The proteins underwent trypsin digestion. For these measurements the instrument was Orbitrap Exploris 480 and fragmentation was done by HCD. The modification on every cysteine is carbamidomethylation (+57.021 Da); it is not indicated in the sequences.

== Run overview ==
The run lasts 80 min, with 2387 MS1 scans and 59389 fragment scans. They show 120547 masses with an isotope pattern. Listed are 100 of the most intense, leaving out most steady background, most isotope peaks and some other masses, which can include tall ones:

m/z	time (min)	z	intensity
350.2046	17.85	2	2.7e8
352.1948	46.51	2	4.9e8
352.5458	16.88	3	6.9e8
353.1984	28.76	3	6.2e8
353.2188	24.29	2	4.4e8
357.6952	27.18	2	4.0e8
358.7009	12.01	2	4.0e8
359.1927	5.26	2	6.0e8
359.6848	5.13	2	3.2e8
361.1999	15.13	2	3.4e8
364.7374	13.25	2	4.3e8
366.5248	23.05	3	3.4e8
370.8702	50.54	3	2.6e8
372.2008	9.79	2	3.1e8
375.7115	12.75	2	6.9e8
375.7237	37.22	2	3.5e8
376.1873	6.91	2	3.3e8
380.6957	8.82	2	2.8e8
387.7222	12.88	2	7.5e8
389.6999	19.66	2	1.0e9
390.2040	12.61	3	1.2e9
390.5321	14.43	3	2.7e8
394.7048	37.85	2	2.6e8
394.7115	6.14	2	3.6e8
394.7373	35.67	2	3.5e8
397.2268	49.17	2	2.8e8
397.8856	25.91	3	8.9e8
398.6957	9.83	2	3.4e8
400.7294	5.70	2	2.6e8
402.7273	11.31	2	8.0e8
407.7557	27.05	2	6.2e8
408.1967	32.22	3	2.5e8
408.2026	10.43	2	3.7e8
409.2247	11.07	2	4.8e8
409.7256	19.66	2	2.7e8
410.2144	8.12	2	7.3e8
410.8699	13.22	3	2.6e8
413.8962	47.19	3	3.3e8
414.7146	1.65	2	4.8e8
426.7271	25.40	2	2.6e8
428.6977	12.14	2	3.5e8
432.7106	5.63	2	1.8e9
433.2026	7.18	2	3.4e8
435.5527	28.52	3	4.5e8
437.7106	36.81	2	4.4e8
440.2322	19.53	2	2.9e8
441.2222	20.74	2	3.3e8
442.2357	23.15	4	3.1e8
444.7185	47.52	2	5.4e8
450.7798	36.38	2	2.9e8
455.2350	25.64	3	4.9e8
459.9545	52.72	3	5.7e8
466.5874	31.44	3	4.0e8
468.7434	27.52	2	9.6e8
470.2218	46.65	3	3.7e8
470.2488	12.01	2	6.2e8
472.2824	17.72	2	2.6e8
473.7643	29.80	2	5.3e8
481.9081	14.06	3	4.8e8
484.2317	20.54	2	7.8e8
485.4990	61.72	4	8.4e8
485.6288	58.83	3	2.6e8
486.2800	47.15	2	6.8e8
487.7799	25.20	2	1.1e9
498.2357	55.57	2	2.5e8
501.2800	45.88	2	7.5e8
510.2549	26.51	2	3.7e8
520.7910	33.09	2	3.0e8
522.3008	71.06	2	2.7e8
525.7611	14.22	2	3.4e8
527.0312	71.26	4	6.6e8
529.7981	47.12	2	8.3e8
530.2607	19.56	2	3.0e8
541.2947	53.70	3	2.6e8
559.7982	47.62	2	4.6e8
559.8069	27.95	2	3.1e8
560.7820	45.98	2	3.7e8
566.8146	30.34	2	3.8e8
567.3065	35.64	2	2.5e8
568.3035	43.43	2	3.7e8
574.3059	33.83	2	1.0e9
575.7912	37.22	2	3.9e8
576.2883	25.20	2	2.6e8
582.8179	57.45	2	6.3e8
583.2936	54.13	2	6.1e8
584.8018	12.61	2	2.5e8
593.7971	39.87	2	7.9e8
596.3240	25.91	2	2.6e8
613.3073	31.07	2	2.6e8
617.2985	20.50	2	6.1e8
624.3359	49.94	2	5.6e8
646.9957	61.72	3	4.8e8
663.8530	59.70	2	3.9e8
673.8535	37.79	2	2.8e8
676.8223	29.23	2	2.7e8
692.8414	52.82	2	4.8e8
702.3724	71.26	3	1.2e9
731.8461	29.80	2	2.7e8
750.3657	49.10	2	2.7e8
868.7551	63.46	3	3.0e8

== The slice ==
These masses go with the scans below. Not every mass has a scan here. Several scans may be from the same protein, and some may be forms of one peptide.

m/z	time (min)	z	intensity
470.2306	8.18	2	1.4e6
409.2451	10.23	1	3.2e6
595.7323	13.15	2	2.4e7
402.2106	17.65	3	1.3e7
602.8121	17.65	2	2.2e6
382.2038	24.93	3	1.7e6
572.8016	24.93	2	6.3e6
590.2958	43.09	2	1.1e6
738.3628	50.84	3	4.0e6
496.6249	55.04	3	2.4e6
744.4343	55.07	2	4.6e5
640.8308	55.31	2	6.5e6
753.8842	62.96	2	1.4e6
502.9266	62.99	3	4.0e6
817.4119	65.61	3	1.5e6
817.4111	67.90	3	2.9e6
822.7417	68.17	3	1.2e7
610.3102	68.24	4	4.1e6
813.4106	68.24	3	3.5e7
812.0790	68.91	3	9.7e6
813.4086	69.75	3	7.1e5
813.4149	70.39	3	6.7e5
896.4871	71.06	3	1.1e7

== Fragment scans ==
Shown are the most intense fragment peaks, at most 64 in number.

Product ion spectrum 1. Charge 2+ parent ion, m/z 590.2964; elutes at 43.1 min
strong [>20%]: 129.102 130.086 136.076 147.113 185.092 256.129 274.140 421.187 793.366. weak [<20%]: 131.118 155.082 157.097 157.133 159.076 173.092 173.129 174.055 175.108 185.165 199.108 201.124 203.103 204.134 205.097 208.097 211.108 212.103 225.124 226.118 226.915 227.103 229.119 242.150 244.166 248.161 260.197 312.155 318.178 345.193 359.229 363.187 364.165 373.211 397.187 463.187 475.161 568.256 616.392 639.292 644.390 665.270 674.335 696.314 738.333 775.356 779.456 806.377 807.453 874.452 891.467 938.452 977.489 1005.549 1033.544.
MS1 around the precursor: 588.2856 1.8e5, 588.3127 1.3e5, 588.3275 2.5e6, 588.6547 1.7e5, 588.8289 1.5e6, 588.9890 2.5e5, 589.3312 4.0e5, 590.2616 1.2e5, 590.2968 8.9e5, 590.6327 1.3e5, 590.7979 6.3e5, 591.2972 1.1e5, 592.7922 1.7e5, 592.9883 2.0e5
Possible peptides:
- TTAIPGAFGCGK (prob. 0.99)
Explained peaks: y1-H2O at 129.102, y1-NH3 at 130.086, y1 at 147.113, int(PG) at 155.082, int(TA) at 173.092, a2 at 175.108, b2-H2O at 185.092, b2 at 203.103, y2 at 204.134, int(FG) at 205.097, int(PGA) at 226.118, b3-H2O at 256.129, b3 at 274.140, y3 at 364.165, y8++ at 397.187, y4 at 421.187, y5 at 568.256, y6 at 639.292, y7 at 696.314, y8 at 793.366, y10 at 977.489

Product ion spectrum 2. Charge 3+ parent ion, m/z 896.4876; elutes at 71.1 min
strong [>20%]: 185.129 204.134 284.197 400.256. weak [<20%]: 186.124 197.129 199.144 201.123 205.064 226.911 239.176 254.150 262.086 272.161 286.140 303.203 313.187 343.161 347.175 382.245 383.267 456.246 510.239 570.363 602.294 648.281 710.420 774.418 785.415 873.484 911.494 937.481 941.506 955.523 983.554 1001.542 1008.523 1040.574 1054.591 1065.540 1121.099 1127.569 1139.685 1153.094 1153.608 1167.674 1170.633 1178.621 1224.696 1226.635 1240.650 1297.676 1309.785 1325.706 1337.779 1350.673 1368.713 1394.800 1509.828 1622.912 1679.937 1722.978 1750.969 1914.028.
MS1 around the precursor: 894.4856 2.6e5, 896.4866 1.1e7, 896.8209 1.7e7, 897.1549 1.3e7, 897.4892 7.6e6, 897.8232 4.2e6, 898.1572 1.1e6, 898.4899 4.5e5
Possible peptides:
- AIVVTDGERILGLGDLGSYGMGIPVGK (prob. 0.99)
Explained peaks: b2 at 185.129, y2-H2O at 186.124, int(PV) at 197.129, int(VV) at 199.144, int(VT) at 201.123, y2 at 204.134, int(PVG) at 254.150, b3 at 284.197, int(LGD) at 286.140, y3 at 303.203, int(GLGD) at 343.161, y4-H2O at 382.245, b4 at 383.267, y4 at 400.256, y6 at 570.363, b9 at 941.506, y10 at 1008.523, b10 at 1054.591, y11 at 1065.540, a11 at 1139.685, y23++ at 1153.094, b11 at 1167.674, y12 at 1178.621, b12 at 1224.696, a13 at 1309.785, b13 at 1337.779, y14 at 1350.673, b14 at 1394.800, b15 at 1509.828, b16 at 1622.912, b17 at 1679.937

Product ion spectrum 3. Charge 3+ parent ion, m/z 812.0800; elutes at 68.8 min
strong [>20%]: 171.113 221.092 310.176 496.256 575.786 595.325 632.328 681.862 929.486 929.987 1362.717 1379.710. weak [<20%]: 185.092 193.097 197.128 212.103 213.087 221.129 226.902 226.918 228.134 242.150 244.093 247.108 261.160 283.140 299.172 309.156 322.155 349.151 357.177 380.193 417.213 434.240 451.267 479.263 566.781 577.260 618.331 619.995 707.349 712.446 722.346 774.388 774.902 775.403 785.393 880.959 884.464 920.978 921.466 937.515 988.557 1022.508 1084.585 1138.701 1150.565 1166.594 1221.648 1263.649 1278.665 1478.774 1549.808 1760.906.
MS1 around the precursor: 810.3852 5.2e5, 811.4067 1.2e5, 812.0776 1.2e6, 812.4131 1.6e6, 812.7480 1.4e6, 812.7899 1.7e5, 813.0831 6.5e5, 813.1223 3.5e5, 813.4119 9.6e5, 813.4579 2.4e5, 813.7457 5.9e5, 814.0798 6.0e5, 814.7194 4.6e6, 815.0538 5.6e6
Possible peptides:
- YGIGADPPNAVTGHFTQIVWYK (prob. 0.99)
Explained peaks: a2 at 193.097, b2 at 221.092, int(GIG) at 228.134, int(IGA) at 242.150, int(GAD) at 244.093, int(PNA) at 283.140, int(GIGA) at 299.172, int(PPN) at 309.156, y2 at 310.176, int(IGAD) at 357.177, int(PPNA) at 380.193, int(PPNAV) at 479.263, y3 at 496.256, b6 at 577.260, y4 at 595.325, y15++ at 880.959, y16-NH3++ at 920.978, y16++ at 929.486, y16++ 13C at 929.987, y7 at 937.515, y18++ at 1022.508, y8 at 1084.585, y9 at 1221.648, y10 at 1278.665, y11 at 1379.710, y12 at 1478.774, y13 at 1549.808, y15 at 1760.906

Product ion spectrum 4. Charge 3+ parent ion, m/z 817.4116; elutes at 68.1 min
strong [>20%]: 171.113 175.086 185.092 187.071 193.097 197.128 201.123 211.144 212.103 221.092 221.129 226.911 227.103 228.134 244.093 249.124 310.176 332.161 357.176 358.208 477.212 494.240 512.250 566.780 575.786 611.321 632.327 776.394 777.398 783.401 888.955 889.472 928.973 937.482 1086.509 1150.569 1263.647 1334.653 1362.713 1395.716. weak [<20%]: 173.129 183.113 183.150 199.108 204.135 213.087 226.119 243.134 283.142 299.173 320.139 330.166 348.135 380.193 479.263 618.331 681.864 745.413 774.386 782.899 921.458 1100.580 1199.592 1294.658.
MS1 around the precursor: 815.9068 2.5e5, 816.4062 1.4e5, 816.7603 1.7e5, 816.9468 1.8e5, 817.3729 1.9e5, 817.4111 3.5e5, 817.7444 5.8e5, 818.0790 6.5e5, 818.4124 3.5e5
Possible peptides:
- YGIGADPPNAVTGHFTQIVW[Oxidation]YK (prob. 0.40)
Explained peaks: a2 at 193.097, b2 at 221.092, int(GIG) at 228.134, int(GAD) at 244.093, int(PNA) at 283.142, int(GIGA) at 299.173, y2 at 310.176, int(IGAD) at 357.176, int(PPNA) at 380.193, int(PPNAV) at 479.263, y3-H2O at 494.240, y3 at 512.250, y4 at 611.321, y13++ at 783.401, y15++ at 888.955, y16-NH3++ at 928.973, y16++ at 937.482, y8 at 1100.580, y10 at 1294.658, y11 at 1395.716

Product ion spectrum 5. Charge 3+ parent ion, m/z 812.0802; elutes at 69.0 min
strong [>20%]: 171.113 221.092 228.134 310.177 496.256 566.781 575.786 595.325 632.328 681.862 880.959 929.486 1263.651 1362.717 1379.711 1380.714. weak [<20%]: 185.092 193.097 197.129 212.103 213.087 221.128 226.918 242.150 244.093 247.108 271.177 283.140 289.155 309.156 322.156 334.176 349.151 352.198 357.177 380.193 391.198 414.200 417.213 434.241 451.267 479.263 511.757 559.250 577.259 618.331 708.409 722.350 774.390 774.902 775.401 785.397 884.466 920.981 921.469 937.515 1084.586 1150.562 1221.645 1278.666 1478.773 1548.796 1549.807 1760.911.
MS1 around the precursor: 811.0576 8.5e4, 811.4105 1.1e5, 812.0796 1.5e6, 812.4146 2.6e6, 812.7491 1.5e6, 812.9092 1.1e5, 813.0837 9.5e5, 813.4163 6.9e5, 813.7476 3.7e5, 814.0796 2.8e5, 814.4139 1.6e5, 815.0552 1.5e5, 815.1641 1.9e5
Same precursor as scan 3 and at about the same time. Shared peaks include that scan's y9, y10, y11, y12, y13, y15, y15++ and y16++.
Possible peptides:
- YGIGADPPNAVTGHFTQIVWYK (prob. 0.99)
Explained peaks: int(GI) at 171.113, int(DP-CO) at 185.092, a2 at 193.097, int(PN) at 212.103, int(DP) at 213.087, b2 at 221.092, int(GIG) at 228.134, int(QI) at 242.150, int(GAD) at 244.093, int(PNA) at 283.140, int(PPN) at 309.156, y2 at 310.177, b3 at 334.176, int(IGAD) at 357.177, int(PPNA) at 380.193, b4 at 391.198, int(PPNAV) at 479.263, y3 at 496.256, b6-H2O at 559.250, b6 at 577.259, y4 at 595.325, y5 at 708.409, y15++ at 880.959, y16-NH3++ at 920.981, y16++ at 929.486, y7 at 937.515, y8 at 1084.586, y9 at 1221.645, y10 at 1278.666, y11 at 1379.711, y11 13C at 1380.714, y12 at 1478.773, y13 at 1549.807, y15 at 1760.911

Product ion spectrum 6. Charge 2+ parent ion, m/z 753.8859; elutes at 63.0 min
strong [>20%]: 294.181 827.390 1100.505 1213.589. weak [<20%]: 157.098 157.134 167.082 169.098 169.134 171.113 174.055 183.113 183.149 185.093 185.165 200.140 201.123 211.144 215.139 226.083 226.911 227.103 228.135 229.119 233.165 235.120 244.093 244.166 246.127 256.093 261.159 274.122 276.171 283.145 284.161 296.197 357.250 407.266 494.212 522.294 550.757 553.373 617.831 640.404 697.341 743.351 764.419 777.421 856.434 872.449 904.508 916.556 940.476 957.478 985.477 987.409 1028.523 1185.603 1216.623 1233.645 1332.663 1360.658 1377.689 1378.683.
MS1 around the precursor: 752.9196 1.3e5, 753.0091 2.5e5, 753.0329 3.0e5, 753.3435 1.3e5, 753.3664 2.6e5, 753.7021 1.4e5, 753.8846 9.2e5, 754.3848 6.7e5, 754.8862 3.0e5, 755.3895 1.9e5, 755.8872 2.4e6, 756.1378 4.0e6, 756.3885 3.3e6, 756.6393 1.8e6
Possible peptides:
- ICPRTDIEDLFK (prob. 0.99)
Explained peaks: int(DI-CO) at 201.123, int(DI) at 229.119, int(LF-CO) at 233.165, a2 at 246.127, int(LF) at 261.159, b2 at 274.122, y2-H2O at 276.171, y2 at 294.181, y3 at 407.266, y4 at 522.294, b9++ at 550.757, y11++ at 697.341, b6 at 743.351, y6 at 764.419, b7 at 856.434, a8 at 957.478, b8 at 985.477, b9 at 1100.505, b10 at 1213.589, y10-NH3 at 1216.623, y10 at 1233.645, a11 at 1332.663, b11 at 1360.658

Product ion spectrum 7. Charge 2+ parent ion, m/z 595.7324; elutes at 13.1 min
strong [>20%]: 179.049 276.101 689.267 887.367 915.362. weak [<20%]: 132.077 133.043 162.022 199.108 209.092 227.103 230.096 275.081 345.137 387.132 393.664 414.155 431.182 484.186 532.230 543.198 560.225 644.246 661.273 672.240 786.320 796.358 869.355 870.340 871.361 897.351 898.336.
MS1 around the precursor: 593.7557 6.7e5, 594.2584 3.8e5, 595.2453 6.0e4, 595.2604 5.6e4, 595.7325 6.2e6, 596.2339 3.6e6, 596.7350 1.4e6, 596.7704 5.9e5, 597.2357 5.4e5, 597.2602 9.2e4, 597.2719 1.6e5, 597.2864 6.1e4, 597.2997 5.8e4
Possible peptides:
- NCREEPEPC (prob. 0.99)
Explained peaks: Imm-C(cam) at 133.043, y1 at 179.049, int(EP-CO) at 199.108, int(EP-H2O) at 209.092, int(EP) at 227.103, b2 at 275.081, y2 at 276.101, b5++ at 345.137, y3-H2O at 387.132, b6++ at 393.664, b3-NH3 at 414.155, b3 at 431.182, y4-H2O at 484.186, a4 at 532.230, b4-NH3 at 543.198, b4 at 560.225, a5 at 661.273, b5-NH3 at 672.240, b5 at 689.267, b6 at 786.320, a7 at 887.367, b7-H2O at 897.351, b7-NH3 at 898.336, b7 at 915.362

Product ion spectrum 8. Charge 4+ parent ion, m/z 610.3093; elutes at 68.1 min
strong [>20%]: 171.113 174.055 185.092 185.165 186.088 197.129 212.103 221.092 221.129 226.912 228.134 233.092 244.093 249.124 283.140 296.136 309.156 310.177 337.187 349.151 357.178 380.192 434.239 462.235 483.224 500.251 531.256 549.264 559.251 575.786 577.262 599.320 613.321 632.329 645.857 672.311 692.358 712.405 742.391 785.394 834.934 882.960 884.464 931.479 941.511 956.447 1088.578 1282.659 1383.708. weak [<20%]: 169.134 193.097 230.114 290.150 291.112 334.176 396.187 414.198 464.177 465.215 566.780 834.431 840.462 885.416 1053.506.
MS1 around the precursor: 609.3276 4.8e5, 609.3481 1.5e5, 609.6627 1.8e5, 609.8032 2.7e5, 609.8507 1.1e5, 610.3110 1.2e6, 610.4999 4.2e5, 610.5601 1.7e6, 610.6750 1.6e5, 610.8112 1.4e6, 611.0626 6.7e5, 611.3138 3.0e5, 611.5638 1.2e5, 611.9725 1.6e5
Compared with scan 5, this peptide measures about 3.99 Da heavier. The peaks in common include scan 5's b2, b3, b6 and y2. Moved by the same mass: scan 5's y3 to 500.251, y4 to 599.320, y5 to 712.405, y7 to 941.511, y8 to 1088.578.
Possible peptides:
- YGIGADPPNAVTGHFTQIVW[Trp->Kynurenin]YK (prob. 0.90)
Explained peaks: int(GI) at 171.113, int(NA) at 186.088, a2 at 193.097, int(PN) at 212.103, b2 at 221.092, int(FT-CO) at 221.129, int(GIG) at 228.134, int(TQ) at 230.114, int(GAD) at 244.093, int(FT) at 249.124, int(PNA) at 283.140, int(VW[Trp->Kynurenin]) at 290.150, int(TGH) at 296.136, int(PPN) at 309.156, y2 at 310.177, b3 at 334.176, int(IGAD) at 357.178, int(PPNA) at 380.192, a5 at 434.239, b5 at 462.235, y3-NH3 at 483.224, y3 at 500.251, a6 at 549.264, b6-H2O at 559.251, b6 at 577.262, y4 at 599.320, y9++ at 613.321, y11++ at 692.358, y5 at 712.405, y14++ at 834.431, y14++ 13C at 834.934, y6 at 840.462, y15++ at 882.960, b9 at 885.416, y16++ at 931.479, y7 at 941.511, b10 at 956.447, y8 at 1088.578, y10 at 1282.659, y11 at 1383.708

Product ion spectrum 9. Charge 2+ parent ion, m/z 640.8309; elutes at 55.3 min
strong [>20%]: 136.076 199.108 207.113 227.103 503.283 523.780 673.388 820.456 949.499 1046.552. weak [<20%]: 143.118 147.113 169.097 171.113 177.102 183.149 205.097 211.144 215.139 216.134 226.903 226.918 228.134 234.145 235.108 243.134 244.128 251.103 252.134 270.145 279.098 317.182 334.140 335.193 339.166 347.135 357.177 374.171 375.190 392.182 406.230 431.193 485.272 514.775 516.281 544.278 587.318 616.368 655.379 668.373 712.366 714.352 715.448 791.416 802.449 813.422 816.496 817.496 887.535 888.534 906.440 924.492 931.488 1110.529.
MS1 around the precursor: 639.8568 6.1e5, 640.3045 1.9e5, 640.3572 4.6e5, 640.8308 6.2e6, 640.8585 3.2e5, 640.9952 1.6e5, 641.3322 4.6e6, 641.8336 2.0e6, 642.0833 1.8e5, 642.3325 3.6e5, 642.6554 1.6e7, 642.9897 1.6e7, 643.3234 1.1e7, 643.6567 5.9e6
Possible peptides:
- AYPEFGLPATSK (prob. 0.99)
Explained peaks: Imm-Y at 136.076, int(GL-CO) at 143.118, y1 at 147.113, int(PA) at 169.097, int(GL) at 171.113, int(FG-CO) at 177.102, int(LP-CO) at 183.149, int(PE-CO) at 199.108, int(FG) at 205.097, a2 at 207.113, int(LP) at 211.144, y2-H2O at 216.134, int(PE) at 227.103, y2 at 234.145, b2 at 235.108, int(PAT-H2O) at 252.134, int(PAT) at 270.145, y3-H2O at 317.182, int(EFG) at 334.140, y3 at 335.193, int(PATS) at 357.177, int(PEF) at 374.171, y4 at 406.230, int(PEFG) at 431.193, y5-H2O at 485.272, y5 at 503.283, y10-H2O++ at 514.775, y10++ at 523.780, int(PEFGL) at 544.278, y6 at 616.368, y7-H2O at 655.379, y7 at 673.388, y8-H2O at 802.449, y8 at 820.456, y9-H2O at 931.488, y9 at 949.499, y10 at 1046.552

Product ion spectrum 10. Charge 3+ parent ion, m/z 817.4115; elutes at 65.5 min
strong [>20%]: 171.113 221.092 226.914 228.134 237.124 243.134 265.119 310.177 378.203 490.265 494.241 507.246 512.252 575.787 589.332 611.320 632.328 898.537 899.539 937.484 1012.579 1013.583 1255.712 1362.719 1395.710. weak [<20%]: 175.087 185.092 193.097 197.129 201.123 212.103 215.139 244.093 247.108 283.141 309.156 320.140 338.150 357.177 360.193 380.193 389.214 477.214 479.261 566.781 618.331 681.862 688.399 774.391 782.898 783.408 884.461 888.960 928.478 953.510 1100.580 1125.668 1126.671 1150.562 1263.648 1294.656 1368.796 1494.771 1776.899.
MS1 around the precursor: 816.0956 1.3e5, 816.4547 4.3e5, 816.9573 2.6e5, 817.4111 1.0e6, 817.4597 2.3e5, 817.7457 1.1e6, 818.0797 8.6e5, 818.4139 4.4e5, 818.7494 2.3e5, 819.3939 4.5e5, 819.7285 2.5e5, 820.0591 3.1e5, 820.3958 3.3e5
Compared with scan 5, this peptide measures about 15.99 Da heavier. The peaks in common include scan 5's b2 and y2. Shifted by that mass: that scan's y3 to 512.252, y4 to 611.320, y7 to 953.510, y8 to 1100.580, y10 to 1294.656.
Possible peptides:
- YGIGADPPNAVTGHFTQIVW[Oxidation]YK (prob. 0.90)
Explained peaks: a2 at 193.097, b2 at 221.092, int(GIG) at 228.134, int(GAD) at 244.093, int(PNA) at 283.141, int(PPN) at 309.156, y2 at 310.177, int(IGAD) at 357.177, int(PPNA) at 380.193, int(PPNAV) at 479.261, int(FTQI) at 490.265, y3-H2O at 494.241, y3 at 512.252, y4 at 611.320, y13++ at 783.408, y15++ at 888.960, y16-H2O++ at 928.478, y16++ at 937.484, y7 at 953.510, y8 at 1100.580, y10 at 1294.656, y11 at 1395.710, y12 at 1494.771, y15 at 1776.899

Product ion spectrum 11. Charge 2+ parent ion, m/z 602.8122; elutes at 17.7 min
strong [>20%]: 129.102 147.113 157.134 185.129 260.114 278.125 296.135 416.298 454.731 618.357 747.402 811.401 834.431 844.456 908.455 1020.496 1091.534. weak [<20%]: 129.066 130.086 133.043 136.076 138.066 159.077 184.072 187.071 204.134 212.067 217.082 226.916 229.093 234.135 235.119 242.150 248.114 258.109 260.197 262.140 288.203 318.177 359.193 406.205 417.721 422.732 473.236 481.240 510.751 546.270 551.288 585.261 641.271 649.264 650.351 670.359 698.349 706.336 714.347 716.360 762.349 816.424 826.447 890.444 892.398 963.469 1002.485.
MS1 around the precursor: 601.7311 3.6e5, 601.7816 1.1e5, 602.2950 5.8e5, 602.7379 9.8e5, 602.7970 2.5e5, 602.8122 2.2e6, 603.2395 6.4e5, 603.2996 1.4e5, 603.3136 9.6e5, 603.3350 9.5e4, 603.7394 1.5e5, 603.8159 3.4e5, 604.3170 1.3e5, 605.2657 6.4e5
Possible peptides:
- LAGESESN[Deamidated]LRK (prob. 0.99)
Explained peaks: int(AG) at 129.066, y1-H2O at 129.102, y1-NH3 at 130.086, y1 at 147.113, a2 at 157.134, int(GE-CO) at 159.077, b2 at 185.129, int(GE) at 187.071, int(ES) at 217.082, b3 at 242.150, int(AGE) at 258.109, y3 at 416.298, y7++ at 417.721, y8-H2O++ at 473.236, y9++ at 510.751, y10++ at 546.270, y5 at 618.357, y6 at 747.402, y7-H2O at 816.424, y7 at 834.431, y8 at 963.469, y9-H2O at 1002.485, y9 at 1020.496, y10 at 1091.534

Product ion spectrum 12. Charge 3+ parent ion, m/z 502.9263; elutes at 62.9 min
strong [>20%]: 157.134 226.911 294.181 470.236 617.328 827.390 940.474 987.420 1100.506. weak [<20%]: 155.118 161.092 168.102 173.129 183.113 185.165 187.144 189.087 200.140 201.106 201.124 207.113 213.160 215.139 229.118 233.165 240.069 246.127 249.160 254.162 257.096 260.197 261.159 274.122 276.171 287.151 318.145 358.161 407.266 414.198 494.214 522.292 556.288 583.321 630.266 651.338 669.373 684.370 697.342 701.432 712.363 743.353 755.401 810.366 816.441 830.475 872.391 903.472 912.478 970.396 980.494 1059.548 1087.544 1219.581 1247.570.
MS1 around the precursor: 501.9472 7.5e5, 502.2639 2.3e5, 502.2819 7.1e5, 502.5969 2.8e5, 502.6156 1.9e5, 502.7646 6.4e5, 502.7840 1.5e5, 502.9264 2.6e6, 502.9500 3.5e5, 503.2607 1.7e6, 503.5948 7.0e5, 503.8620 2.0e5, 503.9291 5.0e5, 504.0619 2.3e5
The same neutral mass as scan 6, at another charge and at about the same time. The peaks in common include scan 6's b2, b6, b9, y2, y3, y4 and y11++.
Possible peptides:
- ICPRTDIEDLFK (prob. 0.99)
Explained peaks: a2 at 246.127, b2 at 274.122, y2-H2O at 276.171, y2 at 294.181, int(DIE) at 358.161, y3 at 407.266, int(PRTD) at 470.236, y4 at 522.292, int(PRTDI) at 583.321, y10++ at 617.328, y5 at 651.338, y11++ at 697.342, int(PRTDIE) at 712.363, b6 at 743.353, y8 at 980.494, b9 at 1100.506

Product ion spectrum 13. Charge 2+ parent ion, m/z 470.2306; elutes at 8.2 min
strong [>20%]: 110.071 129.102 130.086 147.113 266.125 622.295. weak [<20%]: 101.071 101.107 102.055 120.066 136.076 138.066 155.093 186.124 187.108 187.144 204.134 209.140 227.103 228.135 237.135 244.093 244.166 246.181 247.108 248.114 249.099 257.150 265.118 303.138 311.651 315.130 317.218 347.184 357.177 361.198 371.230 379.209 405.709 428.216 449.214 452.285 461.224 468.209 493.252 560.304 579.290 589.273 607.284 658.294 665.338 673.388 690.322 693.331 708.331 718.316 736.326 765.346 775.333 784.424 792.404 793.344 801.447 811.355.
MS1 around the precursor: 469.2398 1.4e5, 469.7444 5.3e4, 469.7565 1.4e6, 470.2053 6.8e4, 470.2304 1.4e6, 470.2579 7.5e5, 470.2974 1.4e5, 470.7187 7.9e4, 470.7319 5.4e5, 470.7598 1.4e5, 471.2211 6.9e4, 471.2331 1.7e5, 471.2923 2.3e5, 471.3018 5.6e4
Possible peptides:
- EYRASEGK (prob. 0.98)
Explained peaks: Imm-K at 101.107, a1 at 102.055, y1-H2O at 129.102, y1-NH3 at 130.086, Imm-Y at 136.076, y1 at 147.113, y2-H2O at 186.124, y2-NH3 at 187.108, y2 at 204.134, a2 at 265.118, y7++ at 405.709, b3 at 449.214, precursor-H2O++ at 461.224, a5 at 579.290, b5-H2O at 589.273, b5 at 607.284, a6 at 708.331, b6-H2O at 718.316, b6 at 736.326, b7-H2O at 775.333, y7-H2O at 792.404, b7 at 793.344

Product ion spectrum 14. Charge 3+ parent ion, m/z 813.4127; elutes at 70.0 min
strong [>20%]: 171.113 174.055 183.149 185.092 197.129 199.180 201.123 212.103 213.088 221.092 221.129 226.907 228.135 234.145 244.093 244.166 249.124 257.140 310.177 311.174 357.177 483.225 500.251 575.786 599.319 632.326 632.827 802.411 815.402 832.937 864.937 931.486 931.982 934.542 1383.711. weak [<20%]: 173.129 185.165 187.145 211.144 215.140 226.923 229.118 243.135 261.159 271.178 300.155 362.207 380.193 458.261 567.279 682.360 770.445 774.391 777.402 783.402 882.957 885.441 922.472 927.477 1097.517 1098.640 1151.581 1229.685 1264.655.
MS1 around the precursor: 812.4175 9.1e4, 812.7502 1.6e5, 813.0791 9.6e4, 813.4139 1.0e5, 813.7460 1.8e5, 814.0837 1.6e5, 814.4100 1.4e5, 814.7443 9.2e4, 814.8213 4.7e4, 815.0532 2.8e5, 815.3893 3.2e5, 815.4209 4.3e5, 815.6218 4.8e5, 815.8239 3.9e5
Possible peptides:
- YGIGADPPNAVTGHFTQIVW[Trp->Kynurenin]YK (prob. 0.40)
Explained peaks: b2 at 221.092, y2 at 310.177, y3-NH3 at 483.225, y3 at 500.251, y4 at 599.319, y10-H2O++ at 632.827, y13++ at 777.402, y15++ at 882.957, y16-H2O++ at 922.472, y16++ at 931.486, y16++ 13C at 931.982, y10-H2O at 1264.655, y11 at 1383.711

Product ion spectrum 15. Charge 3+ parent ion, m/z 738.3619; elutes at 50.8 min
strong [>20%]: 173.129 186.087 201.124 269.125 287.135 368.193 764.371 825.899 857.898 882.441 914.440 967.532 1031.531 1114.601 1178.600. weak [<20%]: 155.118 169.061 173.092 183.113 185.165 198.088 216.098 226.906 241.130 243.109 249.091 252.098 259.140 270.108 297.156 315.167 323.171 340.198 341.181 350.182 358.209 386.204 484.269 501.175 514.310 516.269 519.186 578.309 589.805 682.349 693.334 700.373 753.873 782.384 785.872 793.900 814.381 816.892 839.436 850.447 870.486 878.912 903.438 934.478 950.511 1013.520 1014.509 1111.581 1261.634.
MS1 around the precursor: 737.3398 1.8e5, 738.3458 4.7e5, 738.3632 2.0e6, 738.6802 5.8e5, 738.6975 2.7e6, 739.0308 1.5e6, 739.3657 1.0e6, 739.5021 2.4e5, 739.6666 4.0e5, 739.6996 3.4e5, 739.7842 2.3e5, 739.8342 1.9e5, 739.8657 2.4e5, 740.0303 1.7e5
Possible peptides:
- ANTVLSGGSTMYPGIADRM[Oxidation]QK (prob. 0.99)
Explained peaks: b2-NH3 at 169.061, int(TV-CO) at 173.129, int(TV-H2O) at 183.113, b2 at 186.087, int(NT-H2O) at 198.088, int(TV) at 201.124, int(NT) at 216.098, a3 at 259.140, b3-H2O at 269.125, b3-NH3 at 270.108, b3 at 287.135, int(NTV-H2O) at 297.156, int(NTV) at 315.167, a4 at 358.209, b4-H2O at 368.193, b4 at 386.204, y9-CH4SO++ at 484.269, y4-CH4SO at 514.310, y9++ at 516.269, y4 at 578.309, b8-H2O at 682.349, y5 at 693.334, y6-CH4SO at 700.373, y14-CH4SO++ at 753.873, y6 at 764.371, y15-CH4SO++ at 782.384, y14++ at 785.872, y15++ at 814.381, y16-CH4SO++ at 825.899, y16++ at 857.898, y17-CH4SO++ at 882.441, y17++ at 914.440, y8 at 934.478, y9-CH4SO at 967.532, y9-H2O at 1013.520, y9 at 1031.531, y11-CH4SO at 1261.634

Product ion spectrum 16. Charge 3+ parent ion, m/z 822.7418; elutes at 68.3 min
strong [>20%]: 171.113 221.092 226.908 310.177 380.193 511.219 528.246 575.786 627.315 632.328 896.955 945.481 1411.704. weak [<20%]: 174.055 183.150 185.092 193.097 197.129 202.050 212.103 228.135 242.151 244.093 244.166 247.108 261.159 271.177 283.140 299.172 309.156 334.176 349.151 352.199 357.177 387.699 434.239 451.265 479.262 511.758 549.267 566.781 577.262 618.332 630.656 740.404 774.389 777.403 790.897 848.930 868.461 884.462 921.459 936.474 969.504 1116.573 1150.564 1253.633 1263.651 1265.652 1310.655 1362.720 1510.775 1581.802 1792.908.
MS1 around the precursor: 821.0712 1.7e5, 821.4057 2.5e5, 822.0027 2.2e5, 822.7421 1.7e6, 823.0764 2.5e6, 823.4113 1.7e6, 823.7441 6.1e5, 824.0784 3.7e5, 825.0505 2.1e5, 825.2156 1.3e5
Relative to scan 5, this peptide measures about 31.98 Da heavier. Recurring here: that scan's b2, b3, b6 and y2. Shifted by that mass: scan 5's y3 to 528.246, y4 to 627.315, y5 to 740.404, y7 to 969.504, y8 to 1116.573.
Possible peptides:
- YGIGADPPNAVTGHFTQIVW[Dioxidation]YK (prob. 0.90)
Explained peaks: int(GI) at 171.113, a2 at 193.097, int(PN) at 212.103, b2 at 221.092, int(GIG) at 228.135, int(QI) at 242.151, int(GAD) at 244.093, int(PNA) at 283.140, int(GIGA) at 299.172, int(PPN) at 309.156, y2 at 310.177, b3 at 334.176, int(IGAD) at 357.177, int(PPNA) at 380.193, int(PPNAV) at 479.262, y3-NH3 at 511.219, y3 at 528.246, a6 at 549.267, b6 at 577.262, y4 at 627.315, y5 at 740.404, y6 at 868.461, y15++ at 896.955, y16-H2O++ at 936.474, y16++ at 945.481, y7 at 969.504, y8 at 1116.573, y9 at 1253.633, y10 at 1310.655, y11 at 1411.704, y12 at 1510.775, y13 at 1581.802, y15 at 1792.908

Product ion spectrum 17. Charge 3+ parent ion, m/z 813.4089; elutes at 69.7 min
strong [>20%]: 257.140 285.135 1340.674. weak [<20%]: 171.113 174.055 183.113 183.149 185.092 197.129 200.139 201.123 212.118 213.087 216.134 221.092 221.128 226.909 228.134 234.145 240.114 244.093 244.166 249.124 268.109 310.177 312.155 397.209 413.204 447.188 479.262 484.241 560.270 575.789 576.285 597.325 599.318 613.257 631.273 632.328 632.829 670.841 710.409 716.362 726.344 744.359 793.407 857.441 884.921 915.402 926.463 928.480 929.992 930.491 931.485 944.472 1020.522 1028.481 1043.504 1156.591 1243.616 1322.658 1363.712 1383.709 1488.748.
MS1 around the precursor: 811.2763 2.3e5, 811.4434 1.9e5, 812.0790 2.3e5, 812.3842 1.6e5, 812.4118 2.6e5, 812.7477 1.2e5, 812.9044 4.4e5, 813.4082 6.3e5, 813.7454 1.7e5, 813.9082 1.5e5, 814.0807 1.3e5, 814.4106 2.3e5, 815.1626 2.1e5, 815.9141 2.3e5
Possible peptides: none found

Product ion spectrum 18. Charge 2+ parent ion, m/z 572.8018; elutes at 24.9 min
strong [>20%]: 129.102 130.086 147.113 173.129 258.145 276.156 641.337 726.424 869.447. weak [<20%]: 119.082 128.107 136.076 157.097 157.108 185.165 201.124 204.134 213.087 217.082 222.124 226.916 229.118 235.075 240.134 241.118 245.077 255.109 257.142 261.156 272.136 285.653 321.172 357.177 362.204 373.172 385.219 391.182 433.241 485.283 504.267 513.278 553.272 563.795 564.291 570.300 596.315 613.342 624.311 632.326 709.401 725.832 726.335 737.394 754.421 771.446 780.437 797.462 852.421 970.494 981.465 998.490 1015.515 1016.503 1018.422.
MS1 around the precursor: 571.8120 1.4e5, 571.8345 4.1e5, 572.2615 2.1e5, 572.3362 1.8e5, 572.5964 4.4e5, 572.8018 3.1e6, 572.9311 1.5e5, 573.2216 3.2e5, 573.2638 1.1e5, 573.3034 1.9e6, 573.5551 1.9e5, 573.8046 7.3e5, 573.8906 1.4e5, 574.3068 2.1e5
Possible peptides:
- RDLANALDEK (prob. 0.99)
Explained peaks: y1-H2O at 129.102, y1-NH3 at 130.086, y1 at 147.113, int(DL-CO) at 201.124, int(DE-CO) at 217.082, int(DL) at 229.118, int(DE) at 245.077, b2-NH3 at 255.109, y2-H2O at 258.145, b2 at 272.136, y2 at 276.156, b5++ at 285.653, b6++ at 321.172, y3-H2O at 373.172, b3 at 385.219, y3 at 391.182, y4 at 504.267, b5-NH3 at 553.272, precursor-H2O++ at 563.795, precursor-NH3++ at 564.291, b5 at 570.300, a6 at 613.342, b6-NH3 at 624.311, b6 at 641.337, a7 at 726.424, b7-NH3 at 737.394, b7 at 754.421, b8-NH3 at 852.421, b8 at 869.447, y9-H2O at 970.494, b9-NH3 at 981.465, b9 at 998.490

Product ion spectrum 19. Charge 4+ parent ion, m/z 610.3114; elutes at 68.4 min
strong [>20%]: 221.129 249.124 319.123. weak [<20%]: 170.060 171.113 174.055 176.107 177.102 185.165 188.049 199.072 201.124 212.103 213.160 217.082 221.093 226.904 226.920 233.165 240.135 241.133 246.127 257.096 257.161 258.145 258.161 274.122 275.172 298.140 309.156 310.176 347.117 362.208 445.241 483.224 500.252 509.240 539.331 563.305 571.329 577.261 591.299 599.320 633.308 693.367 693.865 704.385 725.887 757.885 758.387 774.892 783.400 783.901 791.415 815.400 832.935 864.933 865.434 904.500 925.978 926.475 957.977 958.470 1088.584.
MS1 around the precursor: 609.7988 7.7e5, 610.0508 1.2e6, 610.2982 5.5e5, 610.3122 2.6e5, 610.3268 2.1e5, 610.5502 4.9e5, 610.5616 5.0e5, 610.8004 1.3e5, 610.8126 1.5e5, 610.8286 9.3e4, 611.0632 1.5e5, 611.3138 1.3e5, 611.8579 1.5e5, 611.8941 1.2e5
Possible peptides:
- YGIGADPPNAVTGHFTQIVW[Trp->Kynurenin]YK (prob. 0.40)
Explained peaks: b2 at 221.093, y2 at 310.176, y3-NH3 at 483.224, y3 at 500.252, b6 at 577.261, y4 at 599.320, y8 at 1088.584

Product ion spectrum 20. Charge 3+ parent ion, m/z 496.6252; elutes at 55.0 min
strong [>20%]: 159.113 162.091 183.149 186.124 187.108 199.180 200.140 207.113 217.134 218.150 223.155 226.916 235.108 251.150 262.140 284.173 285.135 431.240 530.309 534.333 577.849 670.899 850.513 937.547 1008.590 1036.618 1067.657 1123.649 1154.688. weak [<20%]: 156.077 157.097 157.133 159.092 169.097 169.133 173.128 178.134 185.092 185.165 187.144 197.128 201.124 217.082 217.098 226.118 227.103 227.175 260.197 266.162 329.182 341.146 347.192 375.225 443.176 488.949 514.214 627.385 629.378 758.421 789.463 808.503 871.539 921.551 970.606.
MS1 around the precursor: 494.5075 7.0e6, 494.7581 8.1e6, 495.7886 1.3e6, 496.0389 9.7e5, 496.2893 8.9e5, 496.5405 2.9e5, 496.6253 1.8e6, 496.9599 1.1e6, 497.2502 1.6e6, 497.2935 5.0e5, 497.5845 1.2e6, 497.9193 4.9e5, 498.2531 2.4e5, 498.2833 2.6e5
Possible peptides:
- FSVSPVVRVAVEAK (prob. 0.99)
Explained peaks: y2-H2O at 200.140, y2-NH3 at 201.124, a2 at 207.113, b2-H2O at 217.098, y2 at 218.150, b2 at 235.108, y3-H2O at 329.182, y3 at 347.192, y10++ at 534.333, y11++ at 577.849, y12++ at 627.385, y13++ at 670.899, y8 at 871.539, y9 at 970.606, y10 at 1067.657, y11 at 1154.688

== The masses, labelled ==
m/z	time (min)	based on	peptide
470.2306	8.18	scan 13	EYRASEGK
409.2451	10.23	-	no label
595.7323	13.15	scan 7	NCREEPEPC
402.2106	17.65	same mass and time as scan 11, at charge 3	LAGESESN[Deamidated]LRK
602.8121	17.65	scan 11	LAGESESN[Deamidated]LRK
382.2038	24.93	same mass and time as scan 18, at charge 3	RDLANALDEK
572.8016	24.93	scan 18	RDLANALDEK
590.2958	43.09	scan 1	TTAIPGAFGCGK
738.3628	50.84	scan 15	ANTVLSGGSTMYPGIADRM[Oxidation]QK
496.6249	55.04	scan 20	FSVSPVVRVAVEAK
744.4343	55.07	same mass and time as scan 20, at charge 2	FSVSPVVRVAVEAK
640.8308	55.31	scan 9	AYPEFGLPATSK
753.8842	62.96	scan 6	ICPRTDIEDLFK
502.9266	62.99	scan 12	ICPRTDIEDLFK
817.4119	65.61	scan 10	YGIGADPPNAVTGHFTQIVW[Oxidation]YK
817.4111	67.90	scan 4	YGIGADPPNAVTGHFTQIVW[Oxidation]YK (only a guess)
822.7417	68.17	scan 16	YGIGADPPNAVTGHFTQIVW[Dioxidation]YK
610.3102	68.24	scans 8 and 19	YGIGADPPNAVTGHFTQIVW[Trp->Kynurenin]YK
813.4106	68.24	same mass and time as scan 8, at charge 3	YGIGADPPNAVTGHFTQIVW[Trp->Kynurenin]YK
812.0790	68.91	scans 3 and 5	YGIGADPPNAVTGHFTQIVWYK
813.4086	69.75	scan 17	no label
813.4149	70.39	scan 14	YGIGADPPNAVTGHFTQIVW[Trp->Kynurenin]YK (only a guess)
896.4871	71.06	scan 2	AIVVTDGERILGLGDLGSYGMGIPVGK